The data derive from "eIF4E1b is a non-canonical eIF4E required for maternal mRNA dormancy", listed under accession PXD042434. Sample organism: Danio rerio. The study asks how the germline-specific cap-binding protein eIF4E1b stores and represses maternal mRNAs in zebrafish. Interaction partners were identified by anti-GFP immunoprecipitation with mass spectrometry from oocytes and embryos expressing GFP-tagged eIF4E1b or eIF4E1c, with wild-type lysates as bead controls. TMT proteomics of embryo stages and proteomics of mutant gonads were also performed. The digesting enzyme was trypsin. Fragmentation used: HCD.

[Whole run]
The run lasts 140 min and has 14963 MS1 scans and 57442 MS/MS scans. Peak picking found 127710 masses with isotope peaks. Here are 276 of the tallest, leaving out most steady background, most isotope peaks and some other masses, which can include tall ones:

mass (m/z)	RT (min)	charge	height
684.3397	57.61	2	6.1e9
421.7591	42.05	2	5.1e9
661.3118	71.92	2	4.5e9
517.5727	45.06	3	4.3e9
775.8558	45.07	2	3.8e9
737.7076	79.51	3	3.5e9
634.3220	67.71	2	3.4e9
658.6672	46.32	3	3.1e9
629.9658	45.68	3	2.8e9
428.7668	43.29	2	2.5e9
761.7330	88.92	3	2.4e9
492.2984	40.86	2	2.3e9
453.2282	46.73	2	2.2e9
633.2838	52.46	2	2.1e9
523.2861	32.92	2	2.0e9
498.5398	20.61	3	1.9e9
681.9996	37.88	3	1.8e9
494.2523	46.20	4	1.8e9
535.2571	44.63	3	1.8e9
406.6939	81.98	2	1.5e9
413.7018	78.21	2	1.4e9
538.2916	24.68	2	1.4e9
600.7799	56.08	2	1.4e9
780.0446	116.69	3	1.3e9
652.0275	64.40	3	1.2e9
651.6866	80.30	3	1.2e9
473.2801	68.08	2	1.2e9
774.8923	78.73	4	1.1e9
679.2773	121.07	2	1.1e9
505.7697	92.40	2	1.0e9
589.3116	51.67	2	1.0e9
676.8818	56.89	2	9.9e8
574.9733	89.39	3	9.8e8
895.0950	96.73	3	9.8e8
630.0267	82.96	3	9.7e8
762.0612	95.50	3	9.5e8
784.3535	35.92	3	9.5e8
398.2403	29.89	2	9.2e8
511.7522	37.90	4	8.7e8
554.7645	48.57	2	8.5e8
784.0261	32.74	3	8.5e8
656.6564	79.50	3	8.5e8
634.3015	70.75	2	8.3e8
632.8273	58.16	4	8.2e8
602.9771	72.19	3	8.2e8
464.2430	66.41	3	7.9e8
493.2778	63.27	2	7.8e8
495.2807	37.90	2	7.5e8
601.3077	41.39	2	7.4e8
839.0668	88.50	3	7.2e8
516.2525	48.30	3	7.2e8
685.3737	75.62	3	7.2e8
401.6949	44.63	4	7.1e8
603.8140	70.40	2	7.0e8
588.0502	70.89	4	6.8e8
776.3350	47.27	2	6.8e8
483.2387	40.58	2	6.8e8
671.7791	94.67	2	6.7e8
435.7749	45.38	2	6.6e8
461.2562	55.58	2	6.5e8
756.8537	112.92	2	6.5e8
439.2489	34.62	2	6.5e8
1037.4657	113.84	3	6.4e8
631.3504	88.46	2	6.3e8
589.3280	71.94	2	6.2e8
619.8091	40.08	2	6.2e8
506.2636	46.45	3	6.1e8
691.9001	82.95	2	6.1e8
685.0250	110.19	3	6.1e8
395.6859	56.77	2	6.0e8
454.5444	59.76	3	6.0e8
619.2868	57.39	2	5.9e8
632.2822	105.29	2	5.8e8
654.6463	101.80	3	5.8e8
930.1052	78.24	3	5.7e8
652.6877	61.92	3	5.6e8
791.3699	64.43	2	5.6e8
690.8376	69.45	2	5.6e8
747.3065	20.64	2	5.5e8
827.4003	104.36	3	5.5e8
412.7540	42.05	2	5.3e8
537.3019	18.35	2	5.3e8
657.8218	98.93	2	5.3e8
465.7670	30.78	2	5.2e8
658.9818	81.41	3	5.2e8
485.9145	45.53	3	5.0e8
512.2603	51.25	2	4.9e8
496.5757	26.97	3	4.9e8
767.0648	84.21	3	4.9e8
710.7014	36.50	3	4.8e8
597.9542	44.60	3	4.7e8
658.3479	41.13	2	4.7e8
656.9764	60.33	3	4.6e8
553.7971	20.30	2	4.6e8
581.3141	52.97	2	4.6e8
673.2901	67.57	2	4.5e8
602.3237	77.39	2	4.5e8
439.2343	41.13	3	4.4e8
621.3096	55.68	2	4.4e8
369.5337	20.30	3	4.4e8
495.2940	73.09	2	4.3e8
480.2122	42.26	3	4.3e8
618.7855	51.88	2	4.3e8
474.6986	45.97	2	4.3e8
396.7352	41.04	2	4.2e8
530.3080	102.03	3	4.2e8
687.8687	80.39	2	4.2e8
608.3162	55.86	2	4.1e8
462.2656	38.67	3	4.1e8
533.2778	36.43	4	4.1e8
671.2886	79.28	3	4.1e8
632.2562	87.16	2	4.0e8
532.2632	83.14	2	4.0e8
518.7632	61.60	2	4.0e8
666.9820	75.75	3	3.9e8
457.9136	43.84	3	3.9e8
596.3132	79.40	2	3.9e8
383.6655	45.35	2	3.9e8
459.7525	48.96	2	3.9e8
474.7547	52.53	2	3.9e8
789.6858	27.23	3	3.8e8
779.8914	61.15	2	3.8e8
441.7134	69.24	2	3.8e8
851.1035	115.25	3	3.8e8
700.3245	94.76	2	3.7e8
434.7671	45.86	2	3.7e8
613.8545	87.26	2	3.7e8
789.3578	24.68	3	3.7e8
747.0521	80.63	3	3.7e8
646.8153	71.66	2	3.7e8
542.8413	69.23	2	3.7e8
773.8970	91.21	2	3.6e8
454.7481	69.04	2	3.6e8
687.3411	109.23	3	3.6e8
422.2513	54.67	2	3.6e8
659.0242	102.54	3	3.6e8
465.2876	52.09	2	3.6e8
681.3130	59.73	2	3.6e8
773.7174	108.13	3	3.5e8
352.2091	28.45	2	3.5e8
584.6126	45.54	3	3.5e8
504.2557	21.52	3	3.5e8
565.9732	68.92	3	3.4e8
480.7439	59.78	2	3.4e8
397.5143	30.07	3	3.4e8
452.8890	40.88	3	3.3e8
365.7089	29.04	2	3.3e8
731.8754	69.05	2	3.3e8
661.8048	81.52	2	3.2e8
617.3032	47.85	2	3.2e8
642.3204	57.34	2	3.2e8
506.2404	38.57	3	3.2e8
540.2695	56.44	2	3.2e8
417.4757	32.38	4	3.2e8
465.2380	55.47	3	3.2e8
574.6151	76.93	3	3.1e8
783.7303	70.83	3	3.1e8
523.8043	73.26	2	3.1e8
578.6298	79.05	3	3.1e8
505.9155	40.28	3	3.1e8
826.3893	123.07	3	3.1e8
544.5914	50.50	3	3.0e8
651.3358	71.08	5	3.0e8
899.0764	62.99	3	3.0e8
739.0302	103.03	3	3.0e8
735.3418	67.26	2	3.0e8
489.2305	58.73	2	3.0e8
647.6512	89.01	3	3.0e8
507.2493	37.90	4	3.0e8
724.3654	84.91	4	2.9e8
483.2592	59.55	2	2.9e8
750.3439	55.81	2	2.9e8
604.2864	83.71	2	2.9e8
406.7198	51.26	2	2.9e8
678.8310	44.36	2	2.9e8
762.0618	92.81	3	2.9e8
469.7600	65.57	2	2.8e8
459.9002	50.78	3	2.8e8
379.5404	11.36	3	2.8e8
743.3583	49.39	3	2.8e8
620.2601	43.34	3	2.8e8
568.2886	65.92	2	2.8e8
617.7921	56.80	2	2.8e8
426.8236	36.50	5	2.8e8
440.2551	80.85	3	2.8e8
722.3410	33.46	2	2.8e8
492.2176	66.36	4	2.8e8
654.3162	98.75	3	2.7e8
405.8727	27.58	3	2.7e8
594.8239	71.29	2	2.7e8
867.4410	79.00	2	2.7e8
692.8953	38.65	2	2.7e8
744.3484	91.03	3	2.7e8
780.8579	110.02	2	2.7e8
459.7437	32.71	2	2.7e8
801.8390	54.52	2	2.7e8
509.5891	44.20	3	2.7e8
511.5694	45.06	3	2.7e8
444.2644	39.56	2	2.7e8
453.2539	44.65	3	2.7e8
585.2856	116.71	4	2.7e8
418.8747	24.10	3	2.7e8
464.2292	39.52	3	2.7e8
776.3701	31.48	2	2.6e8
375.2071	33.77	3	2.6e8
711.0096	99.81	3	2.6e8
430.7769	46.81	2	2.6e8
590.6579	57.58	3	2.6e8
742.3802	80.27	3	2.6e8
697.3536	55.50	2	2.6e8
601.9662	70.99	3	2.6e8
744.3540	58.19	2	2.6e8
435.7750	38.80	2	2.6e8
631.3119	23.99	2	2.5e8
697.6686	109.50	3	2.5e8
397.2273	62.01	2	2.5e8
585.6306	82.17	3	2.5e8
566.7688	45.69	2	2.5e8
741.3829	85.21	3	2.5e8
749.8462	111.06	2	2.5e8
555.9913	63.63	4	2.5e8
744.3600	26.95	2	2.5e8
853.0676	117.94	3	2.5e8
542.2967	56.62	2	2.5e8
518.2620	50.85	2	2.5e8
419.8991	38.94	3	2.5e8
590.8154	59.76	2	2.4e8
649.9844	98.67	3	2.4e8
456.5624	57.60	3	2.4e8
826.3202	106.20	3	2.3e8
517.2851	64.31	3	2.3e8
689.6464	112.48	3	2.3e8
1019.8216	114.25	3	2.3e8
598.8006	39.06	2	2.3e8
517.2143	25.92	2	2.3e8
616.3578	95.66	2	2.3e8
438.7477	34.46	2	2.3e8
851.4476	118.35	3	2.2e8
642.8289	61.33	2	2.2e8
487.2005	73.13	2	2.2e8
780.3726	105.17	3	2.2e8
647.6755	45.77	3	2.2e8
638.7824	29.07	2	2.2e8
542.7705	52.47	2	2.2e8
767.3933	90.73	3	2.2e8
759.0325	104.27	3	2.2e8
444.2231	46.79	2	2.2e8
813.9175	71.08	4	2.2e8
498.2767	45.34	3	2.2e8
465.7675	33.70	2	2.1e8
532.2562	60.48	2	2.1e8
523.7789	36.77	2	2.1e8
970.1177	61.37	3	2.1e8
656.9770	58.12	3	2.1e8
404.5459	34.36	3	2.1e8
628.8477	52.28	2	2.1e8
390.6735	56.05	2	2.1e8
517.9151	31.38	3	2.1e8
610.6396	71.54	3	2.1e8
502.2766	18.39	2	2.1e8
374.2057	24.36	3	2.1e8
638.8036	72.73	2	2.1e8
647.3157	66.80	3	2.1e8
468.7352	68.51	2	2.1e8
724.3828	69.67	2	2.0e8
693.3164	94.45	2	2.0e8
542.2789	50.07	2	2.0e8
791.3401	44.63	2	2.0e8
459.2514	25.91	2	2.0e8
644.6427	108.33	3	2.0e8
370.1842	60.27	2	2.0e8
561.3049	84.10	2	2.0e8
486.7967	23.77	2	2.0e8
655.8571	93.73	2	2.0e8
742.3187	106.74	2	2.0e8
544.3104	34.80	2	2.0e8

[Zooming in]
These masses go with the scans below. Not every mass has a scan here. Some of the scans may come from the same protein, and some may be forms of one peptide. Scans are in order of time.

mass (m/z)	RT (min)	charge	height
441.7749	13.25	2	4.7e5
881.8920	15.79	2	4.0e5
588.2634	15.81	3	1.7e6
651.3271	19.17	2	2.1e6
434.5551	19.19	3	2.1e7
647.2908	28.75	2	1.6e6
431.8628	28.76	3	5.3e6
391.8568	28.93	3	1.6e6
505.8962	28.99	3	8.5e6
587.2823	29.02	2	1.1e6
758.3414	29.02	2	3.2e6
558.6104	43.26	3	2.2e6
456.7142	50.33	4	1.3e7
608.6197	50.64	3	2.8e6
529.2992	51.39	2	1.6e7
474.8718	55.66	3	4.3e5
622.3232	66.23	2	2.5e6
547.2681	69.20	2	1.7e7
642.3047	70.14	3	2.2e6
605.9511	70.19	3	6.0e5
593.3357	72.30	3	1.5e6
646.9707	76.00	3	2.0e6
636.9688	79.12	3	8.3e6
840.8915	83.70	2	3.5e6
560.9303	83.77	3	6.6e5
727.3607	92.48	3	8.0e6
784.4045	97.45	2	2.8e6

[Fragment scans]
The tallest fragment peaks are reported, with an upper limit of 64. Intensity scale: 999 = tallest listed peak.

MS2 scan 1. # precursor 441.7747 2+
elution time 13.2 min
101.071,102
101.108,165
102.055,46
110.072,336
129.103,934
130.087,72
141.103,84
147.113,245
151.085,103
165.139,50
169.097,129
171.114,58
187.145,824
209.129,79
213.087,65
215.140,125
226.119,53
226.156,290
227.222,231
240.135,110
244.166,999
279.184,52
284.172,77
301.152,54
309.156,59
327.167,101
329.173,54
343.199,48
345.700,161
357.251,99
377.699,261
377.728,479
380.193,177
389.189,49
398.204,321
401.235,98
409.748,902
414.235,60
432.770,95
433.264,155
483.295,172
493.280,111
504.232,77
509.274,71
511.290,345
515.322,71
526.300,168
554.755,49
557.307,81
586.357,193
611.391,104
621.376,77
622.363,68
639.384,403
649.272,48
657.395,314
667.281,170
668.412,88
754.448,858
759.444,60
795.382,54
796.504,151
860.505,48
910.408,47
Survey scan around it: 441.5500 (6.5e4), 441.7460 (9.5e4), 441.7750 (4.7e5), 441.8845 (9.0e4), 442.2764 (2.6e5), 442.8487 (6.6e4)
Marked peaks:
| m/z | ion |
|---|---|
| 147.113 | y1 +K |
| 244.166 | y2 +P |
| 357.251 | y3 +L |
| 515.322 | y5 +SA |
| 586.357 | y6 +A |
| 657.395 | y7 +A |
| 754.448 | y8 +P |
| 377.728 | y8^2 |
| 226.156 | b2 +KP |
| 526.300 | b6 |
| 639.384 | b7 +L |
| 129.103 | y1-18 |
| 130.087 | y1-17 |
| 209.129 | b2-17 |
| 279.184 | b3-18 |
| 509.274 | b6-17 |
| 621.376 | b7-18 |
| 622.363 | b7-17 |
| 101.108 | a1 |
| 611.391 | a7 |
| 432.770 | prec-18^2 |
| 433.264 | prec-17^2 |
| 141.103 | PA-28 internal |
| 169.097 | PA internal |
| 240.135 | PAA internal |
| 301.152 | AASA internal |
| 327.167 | PAAS internal |
| 343.199 | ASAL internal |
| 398.204 | PAASA internal |
| 511.290 | PAASAL internal |
Putative IDs: {"KPAASALPK": "99%"}

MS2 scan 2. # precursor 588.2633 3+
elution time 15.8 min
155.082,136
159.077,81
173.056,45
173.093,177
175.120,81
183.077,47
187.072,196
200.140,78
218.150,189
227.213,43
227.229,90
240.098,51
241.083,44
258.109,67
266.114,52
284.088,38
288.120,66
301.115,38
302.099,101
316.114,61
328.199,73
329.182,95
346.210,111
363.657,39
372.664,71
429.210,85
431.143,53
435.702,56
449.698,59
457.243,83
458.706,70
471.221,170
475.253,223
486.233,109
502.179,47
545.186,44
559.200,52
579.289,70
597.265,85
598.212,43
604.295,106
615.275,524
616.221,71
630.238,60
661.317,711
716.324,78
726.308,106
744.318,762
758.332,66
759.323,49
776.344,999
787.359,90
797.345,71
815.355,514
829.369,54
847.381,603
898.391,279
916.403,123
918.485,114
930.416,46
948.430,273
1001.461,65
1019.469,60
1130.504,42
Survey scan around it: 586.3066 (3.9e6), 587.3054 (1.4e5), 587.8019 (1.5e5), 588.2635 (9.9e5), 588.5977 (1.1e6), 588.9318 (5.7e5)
Marked peaks:
| m/z | ion |
|---|---|
| 218.150 | y2 +AK |
| 346.210 | y3 +Q |
| 475.253 | y4 +E |
| 604.295 | y5 +E |
| 661.317 | y6 +G |
| 776.344 | y7 +D |
| 847.381 | y8 +A |
| 948.430 | y9 +T |
| 1019.469 | y10 +A |
| 200.140 | b2 +KA |
| 429.210 | b5 +GGD |
| 486.233 | b6 +G |
| 615.275 | b7 +E |
| 744.318 | b8 +E |
| 372.664 | b8^2 |
| 815.355 | b9 +A |
| 916.403 | b10 +T |
| 458.706 | b10^2 |
| 328.199 | y3-18 |
| 329.182 | y3-17 |
| 457.243 | y4-18 |
| 758.332 | y7-18 |
| 759.323 | y7-17 |
| 829.369 | y8-18 |
| 930.416 | y9-18 |
| 1001.461 | y10-18 |
| 1130.504 | y11-18 |
| 597.265 | b7-18 |
| 726.308 | b8-18 |
| 363.657 | b8-18^2 |
| 797.345 | b9-18 |
| 898.391 | b10-18 |
| 449.698 | b10-18^2 |
| 716.324 | a8 |
| 787.359 | a9 |
| 155.082 | AT-18 internal |
| 159.077 | GE-28 internal |
| 173.056 | GD internal |
| 173.093 | AT internal |
| 187.072 | GE internal |
| 240.098 | EQ-18 internal |
| 258.109 | EQ internal |
| 284.088 | DGE-18 internal |
| 288.120 | TAD internal |
| 301.115 | AGGD internal |
| 302.099 | DGE internal |
| 316.114 | GEE internal |
| 431.143 | DGEE internal |
Putative IDs: {"KAGGDGEEATADGEEQAK": "99%"}

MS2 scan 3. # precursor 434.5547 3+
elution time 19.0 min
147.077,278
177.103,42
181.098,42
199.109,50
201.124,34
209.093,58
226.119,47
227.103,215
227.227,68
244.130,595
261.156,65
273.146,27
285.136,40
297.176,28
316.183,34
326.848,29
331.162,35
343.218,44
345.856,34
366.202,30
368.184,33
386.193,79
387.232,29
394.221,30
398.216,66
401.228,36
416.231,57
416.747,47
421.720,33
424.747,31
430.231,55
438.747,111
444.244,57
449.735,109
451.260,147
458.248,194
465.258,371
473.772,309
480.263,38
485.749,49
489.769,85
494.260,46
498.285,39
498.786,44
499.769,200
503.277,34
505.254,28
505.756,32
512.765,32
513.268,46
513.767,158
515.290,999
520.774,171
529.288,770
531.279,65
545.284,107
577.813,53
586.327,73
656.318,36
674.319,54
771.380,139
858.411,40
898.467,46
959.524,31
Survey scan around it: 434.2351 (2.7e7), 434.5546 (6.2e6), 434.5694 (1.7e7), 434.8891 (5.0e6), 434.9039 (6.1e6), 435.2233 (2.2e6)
Marked peaks:
| m/z | ion |
|---|---|
| 261.156 | y2 +NK |
| 398.216 | y3 +H |
| 545.284 | y4 +F |
| 273.146 | y4^2 |
| 771.380 | y6 +PE |
| 386.193 | y6^2 |
| 858.411 | y7 +S |
| 331.162 | b3 +KSD |
| 444.244 | b4 +L |
| 531.279 | b5 +S |
| 244.130 | y2-17 |
| 656.318 | y5-18 |
| 199.109 | b2-17 |
| 513.268 | b5-18 |
Putative IDs: {"KSDLSPEFHNK": "99%"}

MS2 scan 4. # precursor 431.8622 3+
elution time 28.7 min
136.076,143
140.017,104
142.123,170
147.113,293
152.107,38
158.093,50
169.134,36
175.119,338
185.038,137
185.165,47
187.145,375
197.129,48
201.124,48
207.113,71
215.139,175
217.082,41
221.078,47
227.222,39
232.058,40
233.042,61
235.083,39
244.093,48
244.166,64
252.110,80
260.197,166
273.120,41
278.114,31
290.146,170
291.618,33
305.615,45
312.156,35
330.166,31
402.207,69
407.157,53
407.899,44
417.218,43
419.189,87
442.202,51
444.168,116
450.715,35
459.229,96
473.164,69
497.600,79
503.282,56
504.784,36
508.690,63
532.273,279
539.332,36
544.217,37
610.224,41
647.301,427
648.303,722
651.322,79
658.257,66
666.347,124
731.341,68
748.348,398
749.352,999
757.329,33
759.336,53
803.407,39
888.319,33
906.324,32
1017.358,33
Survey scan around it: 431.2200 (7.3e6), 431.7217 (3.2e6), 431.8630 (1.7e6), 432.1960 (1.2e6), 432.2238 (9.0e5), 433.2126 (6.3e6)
Marked peaks:
| m/z | ion |
|---|---|
| 147.113 | y1 +K |
| 260.197 | y2 +I |
| 503.282 | y4 +NE |
| 666.347 | y5 +Y |
| 803.407 | y6 +H |
| 402.207 | y6^2 |
| 459.229 | y7^2 +N |
| 450.715 | y7-17^2 |
| 473.164 | b4-18 |
| 610.224 | b5-18 |
| 305.615 | b5-18^2 |
| 888.319 | b7-17 |
| 444.168 | b7-18^2 |
| 1017.358 | b8-17 |
| 508.690 | b8-18^2 |
| 136.076 | immonium Y |
Putative IDs: {"QC[+45.9877]VNHYNEIK": "90%"}

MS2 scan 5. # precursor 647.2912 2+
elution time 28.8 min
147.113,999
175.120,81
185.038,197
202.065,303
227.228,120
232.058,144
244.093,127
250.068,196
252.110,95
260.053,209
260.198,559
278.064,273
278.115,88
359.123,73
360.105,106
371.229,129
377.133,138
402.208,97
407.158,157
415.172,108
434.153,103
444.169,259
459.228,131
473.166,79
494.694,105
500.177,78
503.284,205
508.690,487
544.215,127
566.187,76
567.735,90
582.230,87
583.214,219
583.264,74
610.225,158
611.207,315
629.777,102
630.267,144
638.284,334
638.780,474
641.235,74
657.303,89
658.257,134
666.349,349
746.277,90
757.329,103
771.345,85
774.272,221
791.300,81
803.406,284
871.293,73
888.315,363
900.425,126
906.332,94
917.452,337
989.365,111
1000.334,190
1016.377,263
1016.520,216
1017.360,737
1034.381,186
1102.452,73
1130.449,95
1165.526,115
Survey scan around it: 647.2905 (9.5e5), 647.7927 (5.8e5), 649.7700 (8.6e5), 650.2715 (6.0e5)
Same neutral mass as scan 4, at another charge and at about the same time. Recurring here: scan 4's y1, y2, y4, y5, y6, y6^2 and y7^2.
Marked peaks:
| m/z | ion |
|---|---|
| 147.113 | y1 +K |
| 260.198 | y2 +I |
| 503.284 | y4 +NE |
| 666.349 | y5 +Y |
| 803.406 | y6 +H |
| 402.208 | y6^2 |
| 917.452 | y7 +N |
| 459.228 | y7^2 |
| 1016.520 | y8 +V |
| 1165.526 | y9 +C[+45.9877] |
| 583.264 | y9^2 |
| 278.064 | b2 +QC[+45.9877] |
| 377.133 | b3 +V |
| 791.300 | b6 +NHY |
| 1034.381 | b8 +NE |
| 371.229 | y3-18 |
| 900.425 | y7-17 |
| 260.053 | b2-18 |
| 359.123 | b3-18 |
| 360.105 | b3-17 |
| 473.166 | b4-18 |
| 610.225 | b5-18 |
| 611.207 | b5-17 |
| 774.272 | b6-17 |
| 888.315 | b7-17 |
| 444.169 | b7-18^2 |
| 1016.377 | b8-18 |
| 1017.360 | b8-17 |
| 508.690 | b8-18^2 |
| 1130.449 | b9-17 |
| 250.068 | a2 |
| 638.284 | prec-18^2 |
| 638.780 | prec-17^2 |
| 244.093 | NE internal |
| 252.110 | NH internal |
| 278.115 | YN internal |
| 407.158 | YNE internal |
| 415.172 | NHY internal |
| 500.177 | C[+45.9877]VNH internal |
| 544.215 | HYNE internal |
Putative IDs: {"QC[+45.9877]VNHYNEIK": "90%"}

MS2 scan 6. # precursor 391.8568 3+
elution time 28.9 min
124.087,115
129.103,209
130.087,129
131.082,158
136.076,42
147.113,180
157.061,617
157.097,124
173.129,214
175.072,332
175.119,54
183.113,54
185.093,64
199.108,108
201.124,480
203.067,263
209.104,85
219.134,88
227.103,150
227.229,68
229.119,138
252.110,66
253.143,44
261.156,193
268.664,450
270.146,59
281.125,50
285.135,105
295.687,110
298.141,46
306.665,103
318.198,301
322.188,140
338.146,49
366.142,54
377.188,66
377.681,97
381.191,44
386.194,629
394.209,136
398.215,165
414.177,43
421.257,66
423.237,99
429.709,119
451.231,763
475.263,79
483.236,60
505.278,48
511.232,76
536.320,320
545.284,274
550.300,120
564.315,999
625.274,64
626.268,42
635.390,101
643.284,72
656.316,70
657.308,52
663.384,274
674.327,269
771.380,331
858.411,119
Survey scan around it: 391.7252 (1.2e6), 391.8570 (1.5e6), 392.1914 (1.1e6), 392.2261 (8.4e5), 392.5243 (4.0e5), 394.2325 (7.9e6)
Relative to scan 3, the neutral mass is about 128.09 Da lighter. Recurring here: scan 3's y2, y3, y4, y6, y6^2 and y7. Moved by the same mass: that scan's b3 to 203.067 (b2 here).
Marked peaks:
| m/z | ion |
|---|---|
| 147.113 | y1 +K |
| 261.156 | y2 +N |
| 131.082 | y2^2 |
| 398.215 | y3 +H |
| 545.284 | y4 +F |
| 674.327 | y5 +E |
| 771.380 | y6 +P |
| 386.194 | y6^2 |
| 858.411 | y7 +S |
| 429.709 | y7^2 |
| 203.067 | b2 +SD |
| 129.103 | y1-18 |
| 130.087 | y1-17 |
| 381.191 | y3-17 |
| 656.316 | y5-18 |
| 377.188 | y6-18^2 |
| 377.681 | y6-17^2 |
| 298.141 | b3-18 |
| 175.072 | a2 |
| 414.177 | EFH internal |
| 511.232 | PEFH internal |
| 625.274 | PEFHN internal |
Putative IDs: {"SDLSPEFHNK": "99%"}

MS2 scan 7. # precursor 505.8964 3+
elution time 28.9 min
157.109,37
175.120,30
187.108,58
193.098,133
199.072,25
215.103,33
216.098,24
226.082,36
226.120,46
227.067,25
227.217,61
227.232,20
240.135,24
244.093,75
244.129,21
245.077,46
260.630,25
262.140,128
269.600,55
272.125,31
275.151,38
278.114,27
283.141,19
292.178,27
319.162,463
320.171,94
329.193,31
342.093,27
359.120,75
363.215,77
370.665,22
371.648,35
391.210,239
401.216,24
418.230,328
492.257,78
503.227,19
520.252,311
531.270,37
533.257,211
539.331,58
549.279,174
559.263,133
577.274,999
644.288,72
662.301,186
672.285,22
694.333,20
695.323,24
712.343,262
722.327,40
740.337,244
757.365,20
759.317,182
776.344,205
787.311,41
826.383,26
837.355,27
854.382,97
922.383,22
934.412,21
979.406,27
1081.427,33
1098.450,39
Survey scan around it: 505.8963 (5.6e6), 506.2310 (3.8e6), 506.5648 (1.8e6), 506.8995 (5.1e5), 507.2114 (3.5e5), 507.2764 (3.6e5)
Marked peaks:
| m/z | ion |
|---|---|
| 262.140 | y2 +DK |
| 319.162 | y3 +G |
| 418.230 | y4 +V |
| 533.257 | y5 +D |
| 662.301 | y6 +E |
| 776.344 | y7 +N |
| 320.171 | b2 +RY |
| 391.210 | b3 +A |
| 520.252 | b4 +E |
| 260.630 | b4^2 |
| 577.274 | b5 +G |
| 740.337 | b6 +Y |
| 854.382 | b7 +N |
| 1098.450 | b9 +ED |
| 244.129 | y2-18 |
| 644.288 | y6-18 |
| 759.317 | y7-17 |
| 922.383 | y8-17 |
| 979.406 | y9-17 |
| 503.227 | b4-17 |
| 559.263 | b5-18 |
| 722.327 | b6-18 |
| 837.355 | b7-17 |
| 1081.427 | b9-17 |
| 292.178 | a2 |
| 363.215 | a3 |
| 492.257 | a4 |
| 549.279 | a5 |
| 712.343 | a6 |
| 826.383 | a7 |
| 187.108 | DV-28 internal |
| 215.103 | DV internal |
| 216.098 | NE-28 internal |
| 226.082 | NE-18 internal |
| 227.067 | ED-18 internal |
| 244.093 | NE internal |
| 245.077 | ED internal |
| 272.125 | DVG internal |
| 278.114 | YN internal |
| 359.120 | NED internal |
Putative IDs: {"RYAEGYNEDVGDK": "99%"}

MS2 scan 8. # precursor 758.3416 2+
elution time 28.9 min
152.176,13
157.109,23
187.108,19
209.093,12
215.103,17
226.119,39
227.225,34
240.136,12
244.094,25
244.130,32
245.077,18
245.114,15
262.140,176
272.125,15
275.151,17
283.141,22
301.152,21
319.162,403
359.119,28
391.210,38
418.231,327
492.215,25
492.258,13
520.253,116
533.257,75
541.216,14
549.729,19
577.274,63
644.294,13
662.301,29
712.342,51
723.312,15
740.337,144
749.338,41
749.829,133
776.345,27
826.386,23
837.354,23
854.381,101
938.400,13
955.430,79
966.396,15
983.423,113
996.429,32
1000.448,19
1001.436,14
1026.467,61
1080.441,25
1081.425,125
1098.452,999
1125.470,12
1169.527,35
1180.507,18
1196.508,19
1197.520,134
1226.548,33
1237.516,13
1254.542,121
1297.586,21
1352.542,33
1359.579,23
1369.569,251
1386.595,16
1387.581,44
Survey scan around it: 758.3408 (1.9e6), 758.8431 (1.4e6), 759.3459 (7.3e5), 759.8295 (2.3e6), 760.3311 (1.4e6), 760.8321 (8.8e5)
The same neutral mass as scan 7, in a different charge state and at about the same time. The peaks in common include scan 7's b7, b9, y2, y3, y4, y5, y6 and y7.
Marked peaks:
| m/z | ion |
|---|---|
| 262.140 | y2 +DK |
| 319.162 | y3 +G |
| 418.231 | y4 +V |
| 533.257 | y5 +D |
| 662.301 | y6 +E |
| 776.345 | y7 +N |
| 996.429 | y9 +GY |
| 1125.470 | y10 +E |
| 1196.508 | y11 +A |
| 1359.579 | y12 +Y |
| 391.210 | b3 +RYA |
| 520.253 | b4 +E |
| 577.274 | b5 +G |
| 740.337 | b6 +Y |
| 854.381 | b7 +N |
| 983.423 | b8 +E |
| 492.215 | b8^2 |
| 1098.452 | b9 +D |
| 549.729 | b9^2 |
| 1197.520 | b10 +V |
| 1254.542 | b11 +G |
| 1369.569 | b12 +D |
| 244.130 | y2-18 |
| 245.114 | y2-17 |
| 301.152 | y3-18 |
| 644.294 | y6-18 |
| 723.312 | b6-17 |
| 837.354 | b7-17 |
| 966.396 | b8-17 |
| 1080.441 | b9-18 |
| 1081.425 | b9-17 |
| 541.216 | b9-17^2 |
| 1237.516 | b11-17 |
| 1352.542 | b12-17 |
| 492.258 | a4 |
| 712.342 | a6 |
| 826.386 | a7 |
| 955.430 | a8 |
| 1169.527 | a10 |
| 1226.548 | a11 |
| 749.338 | prec-18^2 |
| 749.829 | prec-17^2 |
| 187.108 | DV-28 internal |
| 215.103 | DV internal |
| 244.094 | NE internal |
| 245.077 | ED internal |
| 272.125 | DVG internal |
| 359.119 | NED internal |
Putative IDs: {"RYAEGYNEDVGDK": "99%"}

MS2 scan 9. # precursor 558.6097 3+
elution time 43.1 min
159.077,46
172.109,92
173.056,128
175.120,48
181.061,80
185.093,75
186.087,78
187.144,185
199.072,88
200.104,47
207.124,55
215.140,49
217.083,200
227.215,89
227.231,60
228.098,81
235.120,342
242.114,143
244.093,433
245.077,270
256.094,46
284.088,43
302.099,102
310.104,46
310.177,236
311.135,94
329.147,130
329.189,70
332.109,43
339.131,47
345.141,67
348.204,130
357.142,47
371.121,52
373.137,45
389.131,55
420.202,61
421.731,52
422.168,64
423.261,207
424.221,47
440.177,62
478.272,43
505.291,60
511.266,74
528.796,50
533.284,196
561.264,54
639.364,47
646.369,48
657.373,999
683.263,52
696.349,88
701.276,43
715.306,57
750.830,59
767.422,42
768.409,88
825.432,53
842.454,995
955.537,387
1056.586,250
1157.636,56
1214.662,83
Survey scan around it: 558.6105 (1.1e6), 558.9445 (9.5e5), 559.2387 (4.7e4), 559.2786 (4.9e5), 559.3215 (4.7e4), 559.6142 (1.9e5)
Marked peaks:
| m/z | ion |
|---|---|
| 310.177 | y2 +YK |
| 423.261 | y3 +L |
| 657.373 | y5 +PH |
| 329.189 | y5^2 |
| 842.454 | y7 +GQ |
| 421.731 | y7^2 |
| 955.537 | y8 +L |
| 478.272 | y8^2 |
| 1056.586 | y9 +T |
| 528.796 | y9^2 |
| 1157.636 | y10 +T |
| 1214.662 | y11 +G |
| 244.093 | b3 +AGD |
| 373.137 | b4 +E |
| 768.409 | y6-17 |
| 825.432 | y7-17 |
| 701.276 | b8-18 |
| 345.141 | a4 |
| 159.077 | GT internal |
| 173.056 | GD internal |
| 186.087 | GQ internal |
| 187.144 | TL-28 internal |
| 199.072 | ES-18 internal |
| 207.124 | PH-28 internal |
| 215.140 | TL internal |
| 217.083 | ES internal |
| 235.120 | PH internal |
| 245.077 | DE internal |
| 284.088 | GDE-18 internal |
| 302.099 | GDE internal |
| 332.109 | DES internal |
| 348.204 | PHL internal |
| 389.131 | GDES internal |
| 420.202 | GQPH internal |
| 511.266 | PHLY internal |
Putative IDs: {"AGDESGTTLGQPHLYK": "99%"}

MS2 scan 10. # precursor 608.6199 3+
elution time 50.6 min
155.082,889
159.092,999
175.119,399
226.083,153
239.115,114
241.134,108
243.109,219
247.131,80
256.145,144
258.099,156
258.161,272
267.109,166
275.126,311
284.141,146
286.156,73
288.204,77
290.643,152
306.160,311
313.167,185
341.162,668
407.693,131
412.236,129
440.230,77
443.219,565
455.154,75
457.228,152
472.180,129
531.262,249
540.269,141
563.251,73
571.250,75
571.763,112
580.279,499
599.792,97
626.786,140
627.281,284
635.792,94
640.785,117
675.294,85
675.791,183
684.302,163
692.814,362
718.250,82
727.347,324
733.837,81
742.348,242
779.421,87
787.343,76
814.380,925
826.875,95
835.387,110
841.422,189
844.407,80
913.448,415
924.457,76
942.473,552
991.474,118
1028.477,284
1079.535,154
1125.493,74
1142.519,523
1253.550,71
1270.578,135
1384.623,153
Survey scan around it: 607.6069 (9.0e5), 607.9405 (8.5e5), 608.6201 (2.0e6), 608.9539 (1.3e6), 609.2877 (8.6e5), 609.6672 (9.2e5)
Marked peaks:
| m/z | ion |
|---|---|
| 175.119 | y1 +R |
| 306.160 | y2 +M |
| 443.219 | y3 +H |
| 580.279 | y4 +H |
| 290.643 | y4^2 |
| 727.347 | y5 +F |
| 814.380 | y6 +S |
| 407.693 | y6^2 |
| 913.448 | y7 +V |
| 457.228 | y7^2 |
| 1028.477 | y8 +D |
| 1142.519 | y9 +N |
| 571.763 | y9^2 |
| 1270.578 | y10 +Q |
| 635.792 | y10^2 |
| 1384.623 | y11 +N |
| 692.814 | y11^2 |
| 742.348 | y12^2 +V |
| 835.387 | y13^2 +W |
| 155.082 | b2 +GP |
| 341.162 | b3 +W |
| 440.230 | b4 +V |
| 563.251 | y4-17 |
| 1125.493 | y9-17 |
| 1253.550 | y10-17 |
| 626.786 | y10-18^2 |
| 627.281 | y10-17^2 |
| 684.302 | y11-17^2 |
| 733.837 | y12-17^2 |
| 826.875 | y13-17^2 |
| 313.167 | a3 |
| 412.236 | a4 |
| 243.109 | NQ internal |
| 247.131 | HH-28 internal |
| 256.145 | PW-28 internal |
| 258.161 | WV-28 internal |
| 275.126 | HH internal |
| 284.141 | PW internal |
| 286.156 | WV internal |
| 472.180 | NQND internal |
| 159.092 | immonium W |
Putative IDs: {"GPWVNQNDVSFHHMR": "99%"}

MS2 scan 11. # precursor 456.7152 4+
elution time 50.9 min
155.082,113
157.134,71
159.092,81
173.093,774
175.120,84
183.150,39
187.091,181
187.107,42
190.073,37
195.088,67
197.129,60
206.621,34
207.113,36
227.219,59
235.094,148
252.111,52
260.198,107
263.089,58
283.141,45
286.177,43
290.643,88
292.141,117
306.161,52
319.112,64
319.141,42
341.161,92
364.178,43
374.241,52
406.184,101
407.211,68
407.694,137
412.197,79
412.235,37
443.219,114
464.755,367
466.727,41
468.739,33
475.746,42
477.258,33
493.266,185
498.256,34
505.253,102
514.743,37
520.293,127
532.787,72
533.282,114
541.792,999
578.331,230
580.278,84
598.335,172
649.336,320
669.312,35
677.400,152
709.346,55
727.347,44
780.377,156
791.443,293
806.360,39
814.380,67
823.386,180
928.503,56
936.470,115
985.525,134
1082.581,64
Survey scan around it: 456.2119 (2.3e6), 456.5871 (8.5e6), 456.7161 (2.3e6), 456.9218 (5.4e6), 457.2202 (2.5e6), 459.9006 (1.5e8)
Same neutral mass as scan 10, in a different charge state and at about the same time. Recurring here: scan 10's y1, y2, y3, y4, y4^2, y5, y6 and y6^2.
Marked peaks:
| m/z | ion |
|---|---|
| 175.120 | y1 +R |
| 306.161 | y2 +M |
| 443.219 | y3 +H |
| 580.278 | y4 +H |
| 290.643 | y4^2 |
| 727.347 | y5 +F |
| 364.178 | y5^2 |
| 814.380 | y6 +S |
| 407.694 | y6^2 |
| 514.743 | y8^2 +DV |
| 155.082 | b2 +GP |
| 341.161 | b3 +W |
| 159.092 | immonium W |
Putative IDs: {"GPWVNQNDVSFHHMR": "90%"}
Likely also present: MMEIMTR/2 at m/z 456.21, with b2 263.089, y3 407.211, y4 520.293, y5 649.336, y6 780.377

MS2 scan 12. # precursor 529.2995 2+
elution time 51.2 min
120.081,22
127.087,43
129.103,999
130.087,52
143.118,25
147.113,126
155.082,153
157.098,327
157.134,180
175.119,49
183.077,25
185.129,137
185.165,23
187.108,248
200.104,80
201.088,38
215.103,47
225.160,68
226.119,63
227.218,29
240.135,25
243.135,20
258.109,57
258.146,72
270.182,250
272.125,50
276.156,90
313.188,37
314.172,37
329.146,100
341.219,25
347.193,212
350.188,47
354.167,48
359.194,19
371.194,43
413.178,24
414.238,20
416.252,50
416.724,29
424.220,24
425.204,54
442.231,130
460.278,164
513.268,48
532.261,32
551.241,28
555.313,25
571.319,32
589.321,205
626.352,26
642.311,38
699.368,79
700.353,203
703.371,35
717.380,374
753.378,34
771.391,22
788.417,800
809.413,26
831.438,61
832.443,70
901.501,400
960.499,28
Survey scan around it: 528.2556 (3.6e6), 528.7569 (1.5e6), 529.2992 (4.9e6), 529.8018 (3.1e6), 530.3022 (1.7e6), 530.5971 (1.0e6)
Marked peaks:
| m/z | ion |
|---|---|
| 147.113 | y1 +K |
| 276.156 | y2 +E |
| 347.193 | y3 +A |
| 460.278 | y4 +L |
| 589.321 | y5 +E |
| 717.380 | y6 +Q |
| 359.194 | y6^2 |
| 788.417 | y7 +A |
| 901.501 | y8 +L |
| 157.098 | b2 +GV |
| 270.182 | b3 +L |
| 341.219 | b4 +A |
| 130.087 | y1-17 |
| 258.146 | y2-18 |
| 699.368 | y6-18 |
| 700.353 | y6-17 |
| 350.188 | y6-18^2 |
| 771.391 | y7-17 |
| 129.103 | a2 |
| 157.134 | LA-28 internal |
| 183.077 | AE-18 internal |
| 185.129 | LA internal |
| 200.104 | AQ internal |
| 201.088 | AE internal |
| 243.135 | EL internal |
| 258.109 | QE internal |
| 313.188 | LAQ internal |
| 314.172 | ELA internal |
| 329.146 | AQE internal |
| 371.194 | QEL internal |
| 442.231 | LAQE internal |
Putative IDs: {"GVLAQELAEK": "99%"}

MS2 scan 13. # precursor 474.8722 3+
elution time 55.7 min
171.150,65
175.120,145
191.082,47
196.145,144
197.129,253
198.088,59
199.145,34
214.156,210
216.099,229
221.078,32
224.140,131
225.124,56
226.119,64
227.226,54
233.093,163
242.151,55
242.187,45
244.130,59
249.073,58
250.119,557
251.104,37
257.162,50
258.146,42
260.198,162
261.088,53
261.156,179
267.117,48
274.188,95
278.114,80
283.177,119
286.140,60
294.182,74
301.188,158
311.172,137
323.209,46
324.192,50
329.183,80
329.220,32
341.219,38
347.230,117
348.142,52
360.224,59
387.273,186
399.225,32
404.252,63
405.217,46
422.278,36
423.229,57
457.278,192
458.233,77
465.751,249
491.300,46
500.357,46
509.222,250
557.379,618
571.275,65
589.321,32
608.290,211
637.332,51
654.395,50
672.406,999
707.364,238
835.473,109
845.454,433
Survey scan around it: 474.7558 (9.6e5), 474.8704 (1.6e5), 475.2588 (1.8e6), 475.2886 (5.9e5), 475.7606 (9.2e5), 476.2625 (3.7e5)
Marked peaks: no assignments
Putative IDs: not identified

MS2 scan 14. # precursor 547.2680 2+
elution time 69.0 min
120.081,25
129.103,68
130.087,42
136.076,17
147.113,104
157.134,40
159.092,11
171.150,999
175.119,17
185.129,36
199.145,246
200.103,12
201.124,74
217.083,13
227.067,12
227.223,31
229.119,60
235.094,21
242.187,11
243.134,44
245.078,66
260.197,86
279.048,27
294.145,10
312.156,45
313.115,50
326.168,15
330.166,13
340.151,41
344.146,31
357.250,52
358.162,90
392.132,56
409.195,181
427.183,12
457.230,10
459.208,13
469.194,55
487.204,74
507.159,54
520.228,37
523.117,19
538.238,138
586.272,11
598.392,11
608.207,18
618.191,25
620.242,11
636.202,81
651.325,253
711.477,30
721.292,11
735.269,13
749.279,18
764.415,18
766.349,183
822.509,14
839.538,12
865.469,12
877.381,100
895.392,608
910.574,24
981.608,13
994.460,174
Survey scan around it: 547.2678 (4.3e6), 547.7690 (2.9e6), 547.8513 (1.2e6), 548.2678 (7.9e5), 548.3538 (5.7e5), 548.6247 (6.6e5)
Marked peaks:
| m/z | ion |
|---|---|
| 147.113 | y1 +K |
| 260.197 | y2 +L |
| 409.195 | y3 +C[+45.9877] |
| 538.238 | y4 +E |
| 651.325 | y5 +I |
| 326.168 | y5^2 |
| 766.349 | y6 +D |
| 895.392 | y7 +E |
| 994.460 | y8 +V |
| 199.145 | b2 +VV |
| 129.103 | y1-18 |
| 130.087 | y1-17 |
| 242.187 | y2-18 |
| 520.228 | y4-18 |
| 877.381 | y7-18 |
| 171.150 | a2 |
| 201.124 | VE-28 internal |
| 217.083 | ED-28 internal |
| 227.067 | ED-18 internal |
| 229.119 | VE internal |
| 243.134 | IE internal |
| 245.078 | ED internal |
| 279.048 | EC[+45.9877] internal |
| 340.151 | EDI-18 internal |
| 344.146 | VED internal |
| 358.162 | EDI internal |
| 392.132 | IEC[+45.9877] internal |
| 457.230 | VEDI internal |
| 487.204 | EDIE internal |
| 507.159 | DIEC[+45.9877] internal |
Putative IDs: {"VVEDIEC[+45.9877]LK": "90%"}

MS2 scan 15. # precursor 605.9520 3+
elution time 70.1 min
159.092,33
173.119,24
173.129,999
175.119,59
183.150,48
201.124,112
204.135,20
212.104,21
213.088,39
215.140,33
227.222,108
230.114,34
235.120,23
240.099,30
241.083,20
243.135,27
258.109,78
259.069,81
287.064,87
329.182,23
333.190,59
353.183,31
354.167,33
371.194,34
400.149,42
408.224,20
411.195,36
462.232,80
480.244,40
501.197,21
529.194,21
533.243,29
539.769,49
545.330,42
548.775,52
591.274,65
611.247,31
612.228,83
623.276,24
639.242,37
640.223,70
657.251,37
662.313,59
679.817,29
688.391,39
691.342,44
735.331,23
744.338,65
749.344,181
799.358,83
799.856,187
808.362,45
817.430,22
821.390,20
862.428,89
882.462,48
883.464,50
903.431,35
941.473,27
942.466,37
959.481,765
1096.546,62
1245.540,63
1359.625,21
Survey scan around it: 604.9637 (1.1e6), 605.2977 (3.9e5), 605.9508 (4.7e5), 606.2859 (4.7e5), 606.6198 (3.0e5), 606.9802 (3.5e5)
Marked peaks:
| m/z | ion |
|---|---|
| 175.119 | y1 +R |
| 333.190 | y3 +SA |
| 462.232 | y4 +E |
| 591.274 | y5 +E |
| 662.313 | y6 +A |
| 749.344 | y7 +S |
| 862.428 | y8 +L |
| 959.481 | y9 +P |
| 480.244 | y9^2 |
| 1096.546 | y10 +H |
| 548.775 | y10^2 |
| 1245.540 | y11 +C[+45.9877] |
| 623.276 | y11^2 |
| 679.817 | y12^2 +I |
| 744.338 | y13^2 +E |
| 808.362 | y14^2 +Q |
| 201.124 | b2 +SI |
| 329.182 | b3 +Q |
| 941.473 | y9-18 |
| 539.769 | y10-18^2 |
| 735.331 | y13-18^2 |
| 799.358 | y14-18^2 |
| 799.856 | y14-17^2 |
| 173.129 | a2 |
| 215.140 | EI-28 internal |
| 230.114 | QE-28 internal |
| 235.120 | HP internal |
| 240.099 | QE-18 internal |
| 243.135 | EI internal |
| 258.109 | QE internal |
| 259.069 | C[+45.9877]H-28 internal |
| 287.064 | C[+45.9877]H internal |
| 353.183 | IQE-18 internal |
| 371.194 | IQE internal |
| 400.149 | IC[+45.9877]H internal |
| 529.194 | EIC[+45.9877]H internal |
Putative IDs: {"SIQEIC[+45.9877]HPLSAEESAR": "90%"}

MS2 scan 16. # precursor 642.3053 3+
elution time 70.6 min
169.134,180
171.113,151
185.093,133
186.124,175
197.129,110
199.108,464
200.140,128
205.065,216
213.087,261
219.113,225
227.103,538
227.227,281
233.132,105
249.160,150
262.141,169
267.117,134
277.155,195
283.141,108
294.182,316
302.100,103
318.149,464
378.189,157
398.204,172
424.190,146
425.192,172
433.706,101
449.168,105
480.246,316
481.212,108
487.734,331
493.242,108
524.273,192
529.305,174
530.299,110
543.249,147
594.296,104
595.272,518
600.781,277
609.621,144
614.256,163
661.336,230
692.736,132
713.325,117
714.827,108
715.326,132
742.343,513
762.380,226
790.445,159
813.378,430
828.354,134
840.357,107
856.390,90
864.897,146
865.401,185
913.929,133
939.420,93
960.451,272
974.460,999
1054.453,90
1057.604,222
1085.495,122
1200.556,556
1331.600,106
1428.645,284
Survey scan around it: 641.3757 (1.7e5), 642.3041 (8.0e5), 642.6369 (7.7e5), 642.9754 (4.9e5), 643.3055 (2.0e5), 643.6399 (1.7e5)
Marked peaks:
| m/z | ion |
|---|---|
| 262.141 | y2 +DK |
| 524.273 | y4 +YV |
| 661.336 | y5 +H |
| 762.380 | y6 +T |
| 974.460 | y8 +PD |
| 487.734 | y8^2 |
| 1200.556 | y10 +PE |
| 600.781 | y10^2 |
| 1331.600 | y11 +M |
| 171.113 | b2 +LG |
| 318.149 | b3 +M[Oxidation] |
| 594.296 | b5 +LY |
| 1085.495 | y9-18 |
| 543.249 | y9-18^2 |
| 530.299 | b5-64 |
| 424.190 | M[Oxidation]LY internal |
| 481.212 | GM[Oxidation]LY internal |
| 614.256 | PDTHY internal |
| 713.325 | PDTHYV internal |
Putative IDs: {"LGM[Oxidation]LYMPEPDTHYVDK": "90%"}

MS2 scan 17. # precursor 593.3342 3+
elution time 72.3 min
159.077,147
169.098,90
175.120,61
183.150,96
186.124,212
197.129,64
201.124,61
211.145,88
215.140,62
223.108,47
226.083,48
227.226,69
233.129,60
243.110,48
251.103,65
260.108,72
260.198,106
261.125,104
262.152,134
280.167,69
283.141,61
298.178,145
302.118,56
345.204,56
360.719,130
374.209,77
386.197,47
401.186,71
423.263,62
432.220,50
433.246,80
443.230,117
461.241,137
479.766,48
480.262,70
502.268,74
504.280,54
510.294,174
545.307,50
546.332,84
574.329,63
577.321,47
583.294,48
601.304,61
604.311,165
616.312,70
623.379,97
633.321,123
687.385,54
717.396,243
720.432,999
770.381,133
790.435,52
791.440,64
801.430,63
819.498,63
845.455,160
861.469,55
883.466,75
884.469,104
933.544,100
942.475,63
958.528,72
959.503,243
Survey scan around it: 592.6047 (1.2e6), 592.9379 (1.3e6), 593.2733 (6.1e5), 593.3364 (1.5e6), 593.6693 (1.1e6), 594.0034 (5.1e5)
Marked peaks:
| m/z | ion |
|---|---|
| 260.198 | y2 +LK |
| 423.263 | y3 +Y |
| 510.294 | y4 +S |
| 623.379 | y5 +L |
| 720.432 | y6 +P |
| 360.719 | y6^2 |
| 819.498 | y7 +V |
| 933.544 | y8 +N |
| 159.077 | b2 +AS |
| 604.311 | b6 |
| 717.396 | b7 +L |
| 845.455 | b8 +Q |
| 959.503 | b9 +N |
| 942.475 | b9-17 |
| 183.150 | PL-28 internal |
| 186.124 | GK internal |
| 197.129 | VP internal |
| 201.124 | LS internal |
| 211.145 | PL internal |
| 223.108 | SY-28 internal |
| 233.129 | PY-28 internal |
| 243.110 | QN internal |
| 251.103 | SY internal |
| 261.125 | PY internal |
| 280.167 | PLS-18 internal |
| 298.178 | PLS internal |
| 374.209 | PYL internal |
| 461.241 | PLSY internal |
| 502.268 | PYLQ internal |
| 574.329 | PLSYL internal |
| 616.312 | PYLQN internal |
Putative IDs: {"ASGKPYLQNVPLSYLK": "99%"}
Likely also present: MQEM[Oxidation]EEVLHELESR/3 at m/z 592.60, with y1 175.120, b2 260.108, y2 262.152, y4 504.280, y5 633.321, y6 770.381, y7 883.466

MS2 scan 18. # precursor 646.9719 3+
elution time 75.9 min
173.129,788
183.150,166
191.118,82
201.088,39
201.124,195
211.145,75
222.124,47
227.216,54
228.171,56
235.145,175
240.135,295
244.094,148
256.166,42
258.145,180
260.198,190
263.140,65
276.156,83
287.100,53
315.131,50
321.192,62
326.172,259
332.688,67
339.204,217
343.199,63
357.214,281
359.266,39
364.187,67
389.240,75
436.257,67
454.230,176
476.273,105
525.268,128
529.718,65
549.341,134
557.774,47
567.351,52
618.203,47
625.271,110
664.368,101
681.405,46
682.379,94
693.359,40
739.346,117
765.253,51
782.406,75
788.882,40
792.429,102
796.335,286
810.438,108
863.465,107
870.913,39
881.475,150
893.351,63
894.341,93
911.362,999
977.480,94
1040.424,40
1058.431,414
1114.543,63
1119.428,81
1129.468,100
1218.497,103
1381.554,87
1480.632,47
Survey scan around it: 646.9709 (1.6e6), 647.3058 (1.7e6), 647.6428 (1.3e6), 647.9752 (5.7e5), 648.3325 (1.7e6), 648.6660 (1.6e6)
Marked peaks:
| m/z | ion |
|---|---|
| 276.156 | y2 +EK |
| 389.240 | y3 +L |
| 476.273 | y4 +S |
| 625.271 | y5 +C[+45.9877] |
| 796.335 | y7 +GN |
| 911.362 | y8 +N[+0.9840] |
| 1058.431 | y9 +F |
| 529.718 | y9^2 |
| 1129.468 | y10 +A |
| 258.145 | b2 +EK |
| 357.214 | b3 +V |
| 567.351 | b5 +PL |
| 682.379 | b6 +D |
| 810.438 | b7 +Q |
| 881.475 | b8 +A |
| 893.351 | y8-18 |
| 894.341 | y8-17 |
| 1040.424 | y9-18 |
| 240.135 | b2-18 |
| 339.204 | b3-18 |
| 436.257 | b4-18 |
| 549.341 | b5-18 |
| 664.368 | b6-18 |
| 332.688 | b6-18^2 |
| 792.429 | b7-18 |
| 863.465 | b8-18 |
| 173.129 | SL-28 internal |
| 183.150 | PL-28 internal |
| 201.124 | SL internal |
| 211.145 | PL internal |
| 228.171 | KV internal |
| 244.094 | DQ internal |
| 287.100 | N[+0.9840]GN internal |
| 315.131 | DQA internal |
| 326.172 | PLD internal |
| 454.230 | PLDQ internal |
| 525.268 | PLDQA internal |
Putative IDs: {"EKVPLDQAFN[+0.9840]GNC[+45.9877]SLEK": "90%"}

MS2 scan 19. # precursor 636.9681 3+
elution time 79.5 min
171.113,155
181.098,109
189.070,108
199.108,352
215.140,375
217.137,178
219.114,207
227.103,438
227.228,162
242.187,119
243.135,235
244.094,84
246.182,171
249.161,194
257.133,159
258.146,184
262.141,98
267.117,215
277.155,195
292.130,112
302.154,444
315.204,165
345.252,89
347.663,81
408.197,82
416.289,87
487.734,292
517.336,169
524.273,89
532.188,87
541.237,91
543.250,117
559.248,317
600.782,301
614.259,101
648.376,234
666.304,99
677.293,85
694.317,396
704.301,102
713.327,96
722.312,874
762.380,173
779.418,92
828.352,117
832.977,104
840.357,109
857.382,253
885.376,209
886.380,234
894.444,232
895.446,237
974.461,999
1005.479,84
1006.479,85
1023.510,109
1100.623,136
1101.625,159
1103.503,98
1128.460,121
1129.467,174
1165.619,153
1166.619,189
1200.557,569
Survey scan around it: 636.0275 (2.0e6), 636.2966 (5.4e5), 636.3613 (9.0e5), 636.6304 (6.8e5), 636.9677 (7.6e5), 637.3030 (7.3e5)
Compared with scan 16, the neutral mass is about 16.01 Da lighter. Shared peaks include that scan's b2, y2, y4, y6, y8, y8^2, y10 and y10^2.
Marked peaks:
| m/z | ion |
|---|---|
| 262.141 | y2 +DK |
| 524.273 | y4 +YV |
| 762.380 | y6 +TH |
| 974.461 | y8 +PD |
| 487.734 | y8^2 |
| 1103.503 | y9 +E |
| 1200.557 | y10 +P |
| 600.782 | y10^2 |
| 666.304 | y11^2 +M |
| 171.113 | b2 +LG |
| 302.154 | b3 +M |
| 543.250 | y9-18^2 |
| 408.197 | MLY internal |
| 614.259 | PDTHY internal |
| 677.293 | PEPDTH internal |
| 713.327 | PDTHYV internal |
Putative IDs: {"LGMLYMPEPDTHYVDK": "99%"}
Likely also present: ERGESYYQDMMTAVVK/3 at m/z 636.30, with y2 246.182, y3 345.252, y4 416.289, y5 517.336, b5 559.248, y6 648.376, b6 722.312, y7 779.418, b7 885.376, y8 894.444, b9 1128.460

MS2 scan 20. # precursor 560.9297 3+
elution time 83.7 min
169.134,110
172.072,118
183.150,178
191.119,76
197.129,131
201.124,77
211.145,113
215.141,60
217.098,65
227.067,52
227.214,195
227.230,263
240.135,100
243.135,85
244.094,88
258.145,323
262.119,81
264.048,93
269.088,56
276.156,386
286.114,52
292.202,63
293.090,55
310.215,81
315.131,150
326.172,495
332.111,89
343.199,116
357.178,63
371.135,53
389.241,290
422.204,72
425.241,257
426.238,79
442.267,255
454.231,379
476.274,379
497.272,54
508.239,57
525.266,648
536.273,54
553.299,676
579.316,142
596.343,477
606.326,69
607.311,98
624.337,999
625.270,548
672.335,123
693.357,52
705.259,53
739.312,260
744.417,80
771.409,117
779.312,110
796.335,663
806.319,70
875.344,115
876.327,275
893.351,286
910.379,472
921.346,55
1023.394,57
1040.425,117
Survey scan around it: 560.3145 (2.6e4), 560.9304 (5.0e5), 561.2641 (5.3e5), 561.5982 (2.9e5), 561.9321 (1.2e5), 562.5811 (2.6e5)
Relative to scan 18, this peptide measures about 258.13 Da lighter. Shared peaks include scan 18's y2, y3, y4, y5 and y7.
Marked peaks:
| m/z | ion |
|---|---|
| 276.156 | y2 +EK |
| 389.241 | y3 +L |
| 476.274 | y4 +S |
| 625.270 | y5 +C[+45.9877] |
| 739.312 | y6 +N |
| 796.335 | y7 +G |
| 910.379 | y8 +N |
| 197.129 | b2 +VP |
| 310.215 | b3 +L |
| 425.241 | b4 +D |
| 553.299 | b5 +Q |
| 624.337 | b6 +A |
| 771.409 | b7 +F |
| 258.145 | y2-18 |
| 779.312 | y7-17 |
| 893.351 | y8-17 |
| 1040.425 | y9-17 |
| 292.202 | b3-18 |
| 536.273 | b5-17 |
| 606.326 | b6-18 |
| 607.311 | b6-17 |
| 169.134 | a2 |
| 596.343 | a6 |
| 172.072 | NG internal |
| 183.150 | PL-28 internal |
| 201.124 | SL internal |
| 211.145 | PL internal |
| 215.141 | LE-28 internal |
| 243.135 | LE internal |
| 244.094 | DQ internal |
| 262.119 | FN internal |
| 264.048 | NC[+45.9877] internal |
| 286.114 | NGN internal |
| 315.131 | DQA internal |
| 326.172 | PLD internal |
| 357.178 | LDQ internal |
| 454.231 | PLDQ internal |
| 525.266 | PLDQA internal |
| 672.335 | PLDQAF internal |
Putative IDs: {"VPLDQAFNGNC[+45.9877]SLEK": "90%"}

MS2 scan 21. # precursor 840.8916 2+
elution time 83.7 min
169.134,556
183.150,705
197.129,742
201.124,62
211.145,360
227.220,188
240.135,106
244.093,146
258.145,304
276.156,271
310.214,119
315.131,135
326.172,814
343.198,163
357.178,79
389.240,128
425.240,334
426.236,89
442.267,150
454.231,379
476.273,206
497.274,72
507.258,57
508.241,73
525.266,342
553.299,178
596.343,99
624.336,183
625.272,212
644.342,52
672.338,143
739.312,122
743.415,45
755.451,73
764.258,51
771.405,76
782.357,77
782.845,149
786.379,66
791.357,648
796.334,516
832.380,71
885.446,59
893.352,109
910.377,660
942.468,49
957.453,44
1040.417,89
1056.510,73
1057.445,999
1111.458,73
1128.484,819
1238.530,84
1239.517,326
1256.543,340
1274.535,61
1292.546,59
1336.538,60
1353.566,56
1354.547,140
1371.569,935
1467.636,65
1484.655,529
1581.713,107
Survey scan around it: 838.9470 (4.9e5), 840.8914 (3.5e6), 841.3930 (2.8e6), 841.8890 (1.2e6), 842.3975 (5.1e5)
The same neutral mass as scan 20, at another charge and at about the same time. The peaks in common include scan 20's b7, y2, y3, y4, y5, y6, y7 and y8.
Marked peaks:
| m/z | ion |
|---|---|
| 276.156 | y2 +EK |
| 389.240 | y3 +L |
| 476.273 | y4 +S |
| 625.272 | y5 +C[+45.9877] |
| 739.312 | y6 +N |
| 796.334 | y7 +G |
| 910.377 | y8 +N |
| 1057.445 | y9 +F |
| 1128.484 | y10 +A |
| 1256.543 | y11 +Q |
| 1371.569 | y12 +D |
| 1484.655 | y13 +L |
| 1581.713 | y14 +P |
| 791.357 | y14^2 |
| 197.129 | b2 +VP |
| 310.214 | b3 +L |
| 425.240 | b4 +D |
| 553.299 | b5 +Q |
| 624.336 | b6 +A |
| 771.405 | b7 +F |
| 885.446 | b8 +N |
| 942.468 | b9 +G |
| 1056.510 | b10 +N |
| 1292.546 | b12 +C[+45.9877]S |
| 258.145 | y2-18 |
| 893.352 | y8-17 |
| 1040.417 | y9-17 |
| 1111.458 | y10-17 |
| 1238.530 | y11-18 |
| 1239.517 | y11-17 |
| 1353.566 | y12-18 |
| 1354.547 | y12-17 |
| 1467.636 | y13-17 |
| 782.357 | y14-18^2 |
| 782.845 | y14-17^2 |
| 1274.535 | b12-18 |
| 169.134 | a2 |
| 596.343 | a6 |
| 743.415 | a7 |
| 832.380 | prec-17^2 |
| 183.150 | PL-28 internal |
| 201.124 | SL internal |
| 211.145 | PL internal |
| 244.093 | DQ internal |
| 315.131 | DQA internal |
| 326.172 | PLD internal |
| 357.178 | LDQ internal |
| 454.231 | PLDQ internal |
| 525.266 | PLDQA internal |
| 672.338 | PLDQAF internal |
Putative IDs: {"VPLDQAFNGNC[+45.9877]SLEK": "90%"}

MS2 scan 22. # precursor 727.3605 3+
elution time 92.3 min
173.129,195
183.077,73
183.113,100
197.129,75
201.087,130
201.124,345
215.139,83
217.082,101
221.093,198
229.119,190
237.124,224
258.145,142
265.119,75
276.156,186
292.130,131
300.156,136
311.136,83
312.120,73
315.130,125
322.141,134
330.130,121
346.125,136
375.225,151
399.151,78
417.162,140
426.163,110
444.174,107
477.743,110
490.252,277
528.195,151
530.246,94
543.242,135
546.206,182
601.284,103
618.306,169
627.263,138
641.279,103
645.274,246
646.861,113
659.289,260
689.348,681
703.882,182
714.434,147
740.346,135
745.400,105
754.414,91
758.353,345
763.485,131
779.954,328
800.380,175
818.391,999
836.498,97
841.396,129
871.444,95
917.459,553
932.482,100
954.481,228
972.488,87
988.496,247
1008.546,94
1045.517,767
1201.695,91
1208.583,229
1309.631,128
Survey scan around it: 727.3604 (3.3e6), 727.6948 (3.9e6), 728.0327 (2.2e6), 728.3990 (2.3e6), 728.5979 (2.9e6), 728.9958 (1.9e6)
Marked peaks:
| m/z | ion |
|---|---|
| 276.156 | y2 +EK |
| 375.225 | y3 +V |
| 490.252 | y4 +D |
| 618.306 | y5 +Q |
| 689.348 | y6 +A |
| 818.391 | y7 +E |
| 917.459 | y8 +V |
| 988.496 | y9 +A |
| 1045.517 | y10 +G |
| 1208.583 | y11 +Y |
| 1309.631 | y12 +T |
| 201.124 | b2 +IS |
| 530.246 | b5 +EEA |
| 659.289 | b6 +E |
| 758.353 | b7 +V |
| 871.444 | b8 +L |
| 972.488 | b9 +T |
| 258.145 | y2-18 |
| 601.284 | y5-17 |
| 800.380 | y7-18 |
| 183.113 | b2-18 |
| 641.279 | b6-18 |
| 740.346 | b7-18 |
| 954.481 | b9-18 |
| 173.129 | a2 |
| 183.077 | EA-18 internal |
| 197.129 | LT-18 internal |
| 201.087 | EA internal |
| 215.139 | LT internal |
| 217.082 | SE internal |
| 221.093 | YG internal |
| 229.119 | EV internal |
| 237.124 | TY-28 internal |
| 265.119 | TY internal |
| 292.130 | YGA internal |
| 300.156 | AEV internal |
| 312.120 | EEA-18 internal |
| 315.130 | AQD internal |
| 322.141 | TYG internal |
| 330.130 | EEA internal |
| 346.125 | SEE internal |
| 417.162 | SEEA internal |
| 444.174 | EAQD internal |
Putative IDs: {"ISEEAEVLTYGAVEAQDVEK": "99%"}

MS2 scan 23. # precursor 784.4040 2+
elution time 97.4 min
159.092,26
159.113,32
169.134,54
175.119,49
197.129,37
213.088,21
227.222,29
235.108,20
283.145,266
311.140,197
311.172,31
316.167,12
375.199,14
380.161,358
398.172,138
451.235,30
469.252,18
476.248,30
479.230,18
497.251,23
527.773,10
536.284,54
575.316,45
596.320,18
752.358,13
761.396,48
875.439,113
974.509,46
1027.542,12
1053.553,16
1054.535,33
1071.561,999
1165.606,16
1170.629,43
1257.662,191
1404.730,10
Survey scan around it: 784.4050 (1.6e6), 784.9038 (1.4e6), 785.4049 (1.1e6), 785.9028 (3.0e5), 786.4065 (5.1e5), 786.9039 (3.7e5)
Marked peaks:
| m/z | ion |
|---|---|
| 175.119 | y1 +R |
| 375.199 | y3 +AE |
| 476.248 | y4 +T |
| 575.316 | y5 +V |
| 761.396 | y6 +W |
| 875.439 | y7 +N |
| 974.509 | y8 +V |
| 1071.561 | y9 +P |
| 536.284 | y9^2 |
| 1170.629 | y10 +V |
| 1257.662 | y11 +S |
| 1404.730 | y12 +F |
| 311.140 | b2 +YF |
| 398.172 | b3 +S |
| 1053.553 | y9-18 |
| 1054.535 | y9-17 |
| 527.773 | y9-17^2 |
| 380.161 | b3-18 |
| 479.230 | b4-18 |
| 283.145 | a2 |
| 169.134 | VP-28 internal |
| 197.129 | VP internal |
| 235.108 | FS internal |
| 311.172 | PVN internal |
| 497.251 | PVNW internal |
| 596.320 | PVNWV internal |
| 159.092 | immonium W |
Putative IDs: {"YFSVPVNWVTAER": "99%"}

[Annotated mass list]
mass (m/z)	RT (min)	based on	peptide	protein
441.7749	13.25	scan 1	KPAASALPK	hp1bp3
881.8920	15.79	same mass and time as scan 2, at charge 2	KAGGDGEEATADGEEQAK	hp1bp3
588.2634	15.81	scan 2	KAGGDGEEATADGEEQAK	hp1bp3
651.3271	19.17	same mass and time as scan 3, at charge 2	KSDLSPEFHNK	cox7b
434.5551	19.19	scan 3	KSDLSPEFHNK	cox7b
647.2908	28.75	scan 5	QC[+45.9877]VNHYNEIK	ndufa10
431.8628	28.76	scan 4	QC[+45.9877]VNHYNEIK	ndufa10
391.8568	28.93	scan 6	SDLSPEFHNK	cox7b
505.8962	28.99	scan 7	RYAEGYNEDVGDK	ndufa10
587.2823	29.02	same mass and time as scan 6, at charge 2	SDLSPEFHNK	cox7b
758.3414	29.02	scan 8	RYAEGYNEDVGDK	ndufa10
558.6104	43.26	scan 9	AGDESGTTLGQPHLYK	eif2s3
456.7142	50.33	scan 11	GPWVNQNDVSFHHMR	ndufa10
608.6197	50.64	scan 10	GPWVNQNDVSFHHMR	ndufa10
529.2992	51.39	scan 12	GVLAQELAEK	ndufa10
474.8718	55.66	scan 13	unknown	-
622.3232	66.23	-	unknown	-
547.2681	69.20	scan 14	VVEDIEC[+45.9877]LK	ndufa10
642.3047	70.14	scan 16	LGM[Oxidation]LYMPEPDTHYVDK	ndufa10
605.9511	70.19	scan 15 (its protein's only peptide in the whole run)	SIQEIC[+45.9877]HPLSAEESAR	snx30 (rests on one peptide)
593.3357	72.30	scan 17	ASGKPYLQNVPLSYLK	ndufa10
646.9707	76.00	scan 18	EKVPLDQAFN[+0.9840]GNC[+45.9877]SLEK	ndufa10
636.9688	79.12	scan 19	LGMLYMPEPDTHYVDK	ndufa10
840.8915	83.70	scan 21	VPLDQAFNGNC[+45.9877]SLEK	ndufa10
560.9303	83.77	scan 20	VPLDQAFNGNC[+45.9877]SLEK	ndufa10
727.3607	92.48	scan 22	ISEEAEVLTYGAVEAQDVEK	ndufa10
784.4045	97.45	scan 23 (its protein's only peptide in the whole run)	YFSVPVNWVTAER	lectin (rests on one peptide)

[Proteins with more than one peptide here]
- Scans 1 and 2: 2 peptides of Heterochromatin protein 1-binding protein 3 (hp1bp3, A0A8M2BGP7). These scans cover residues 53-70 and 212-220 of its 545 residues.
- Scans 3 and 6: 2 peptides of Cytochrome c oxidase subunit 7B, mitochondrial (cox7b, B3DJA6). These scans cover residues 58-68 of its 111 residues.
- Scans 4, 5, 7, 8, 10, 11, 12, 14, 16, 17, 18, 19, 20, 21 and 22: 10 peptides of NADH dehydrogenase [ubiquinone] 1 alpha subcomplex subunit 10, mitochondrial (ndufa10, Q6PBM0). These scans cover residues 71-96, 100-116, 182-191, 220-235, 249-277, 281-295 and 338-350 of its 355 residues.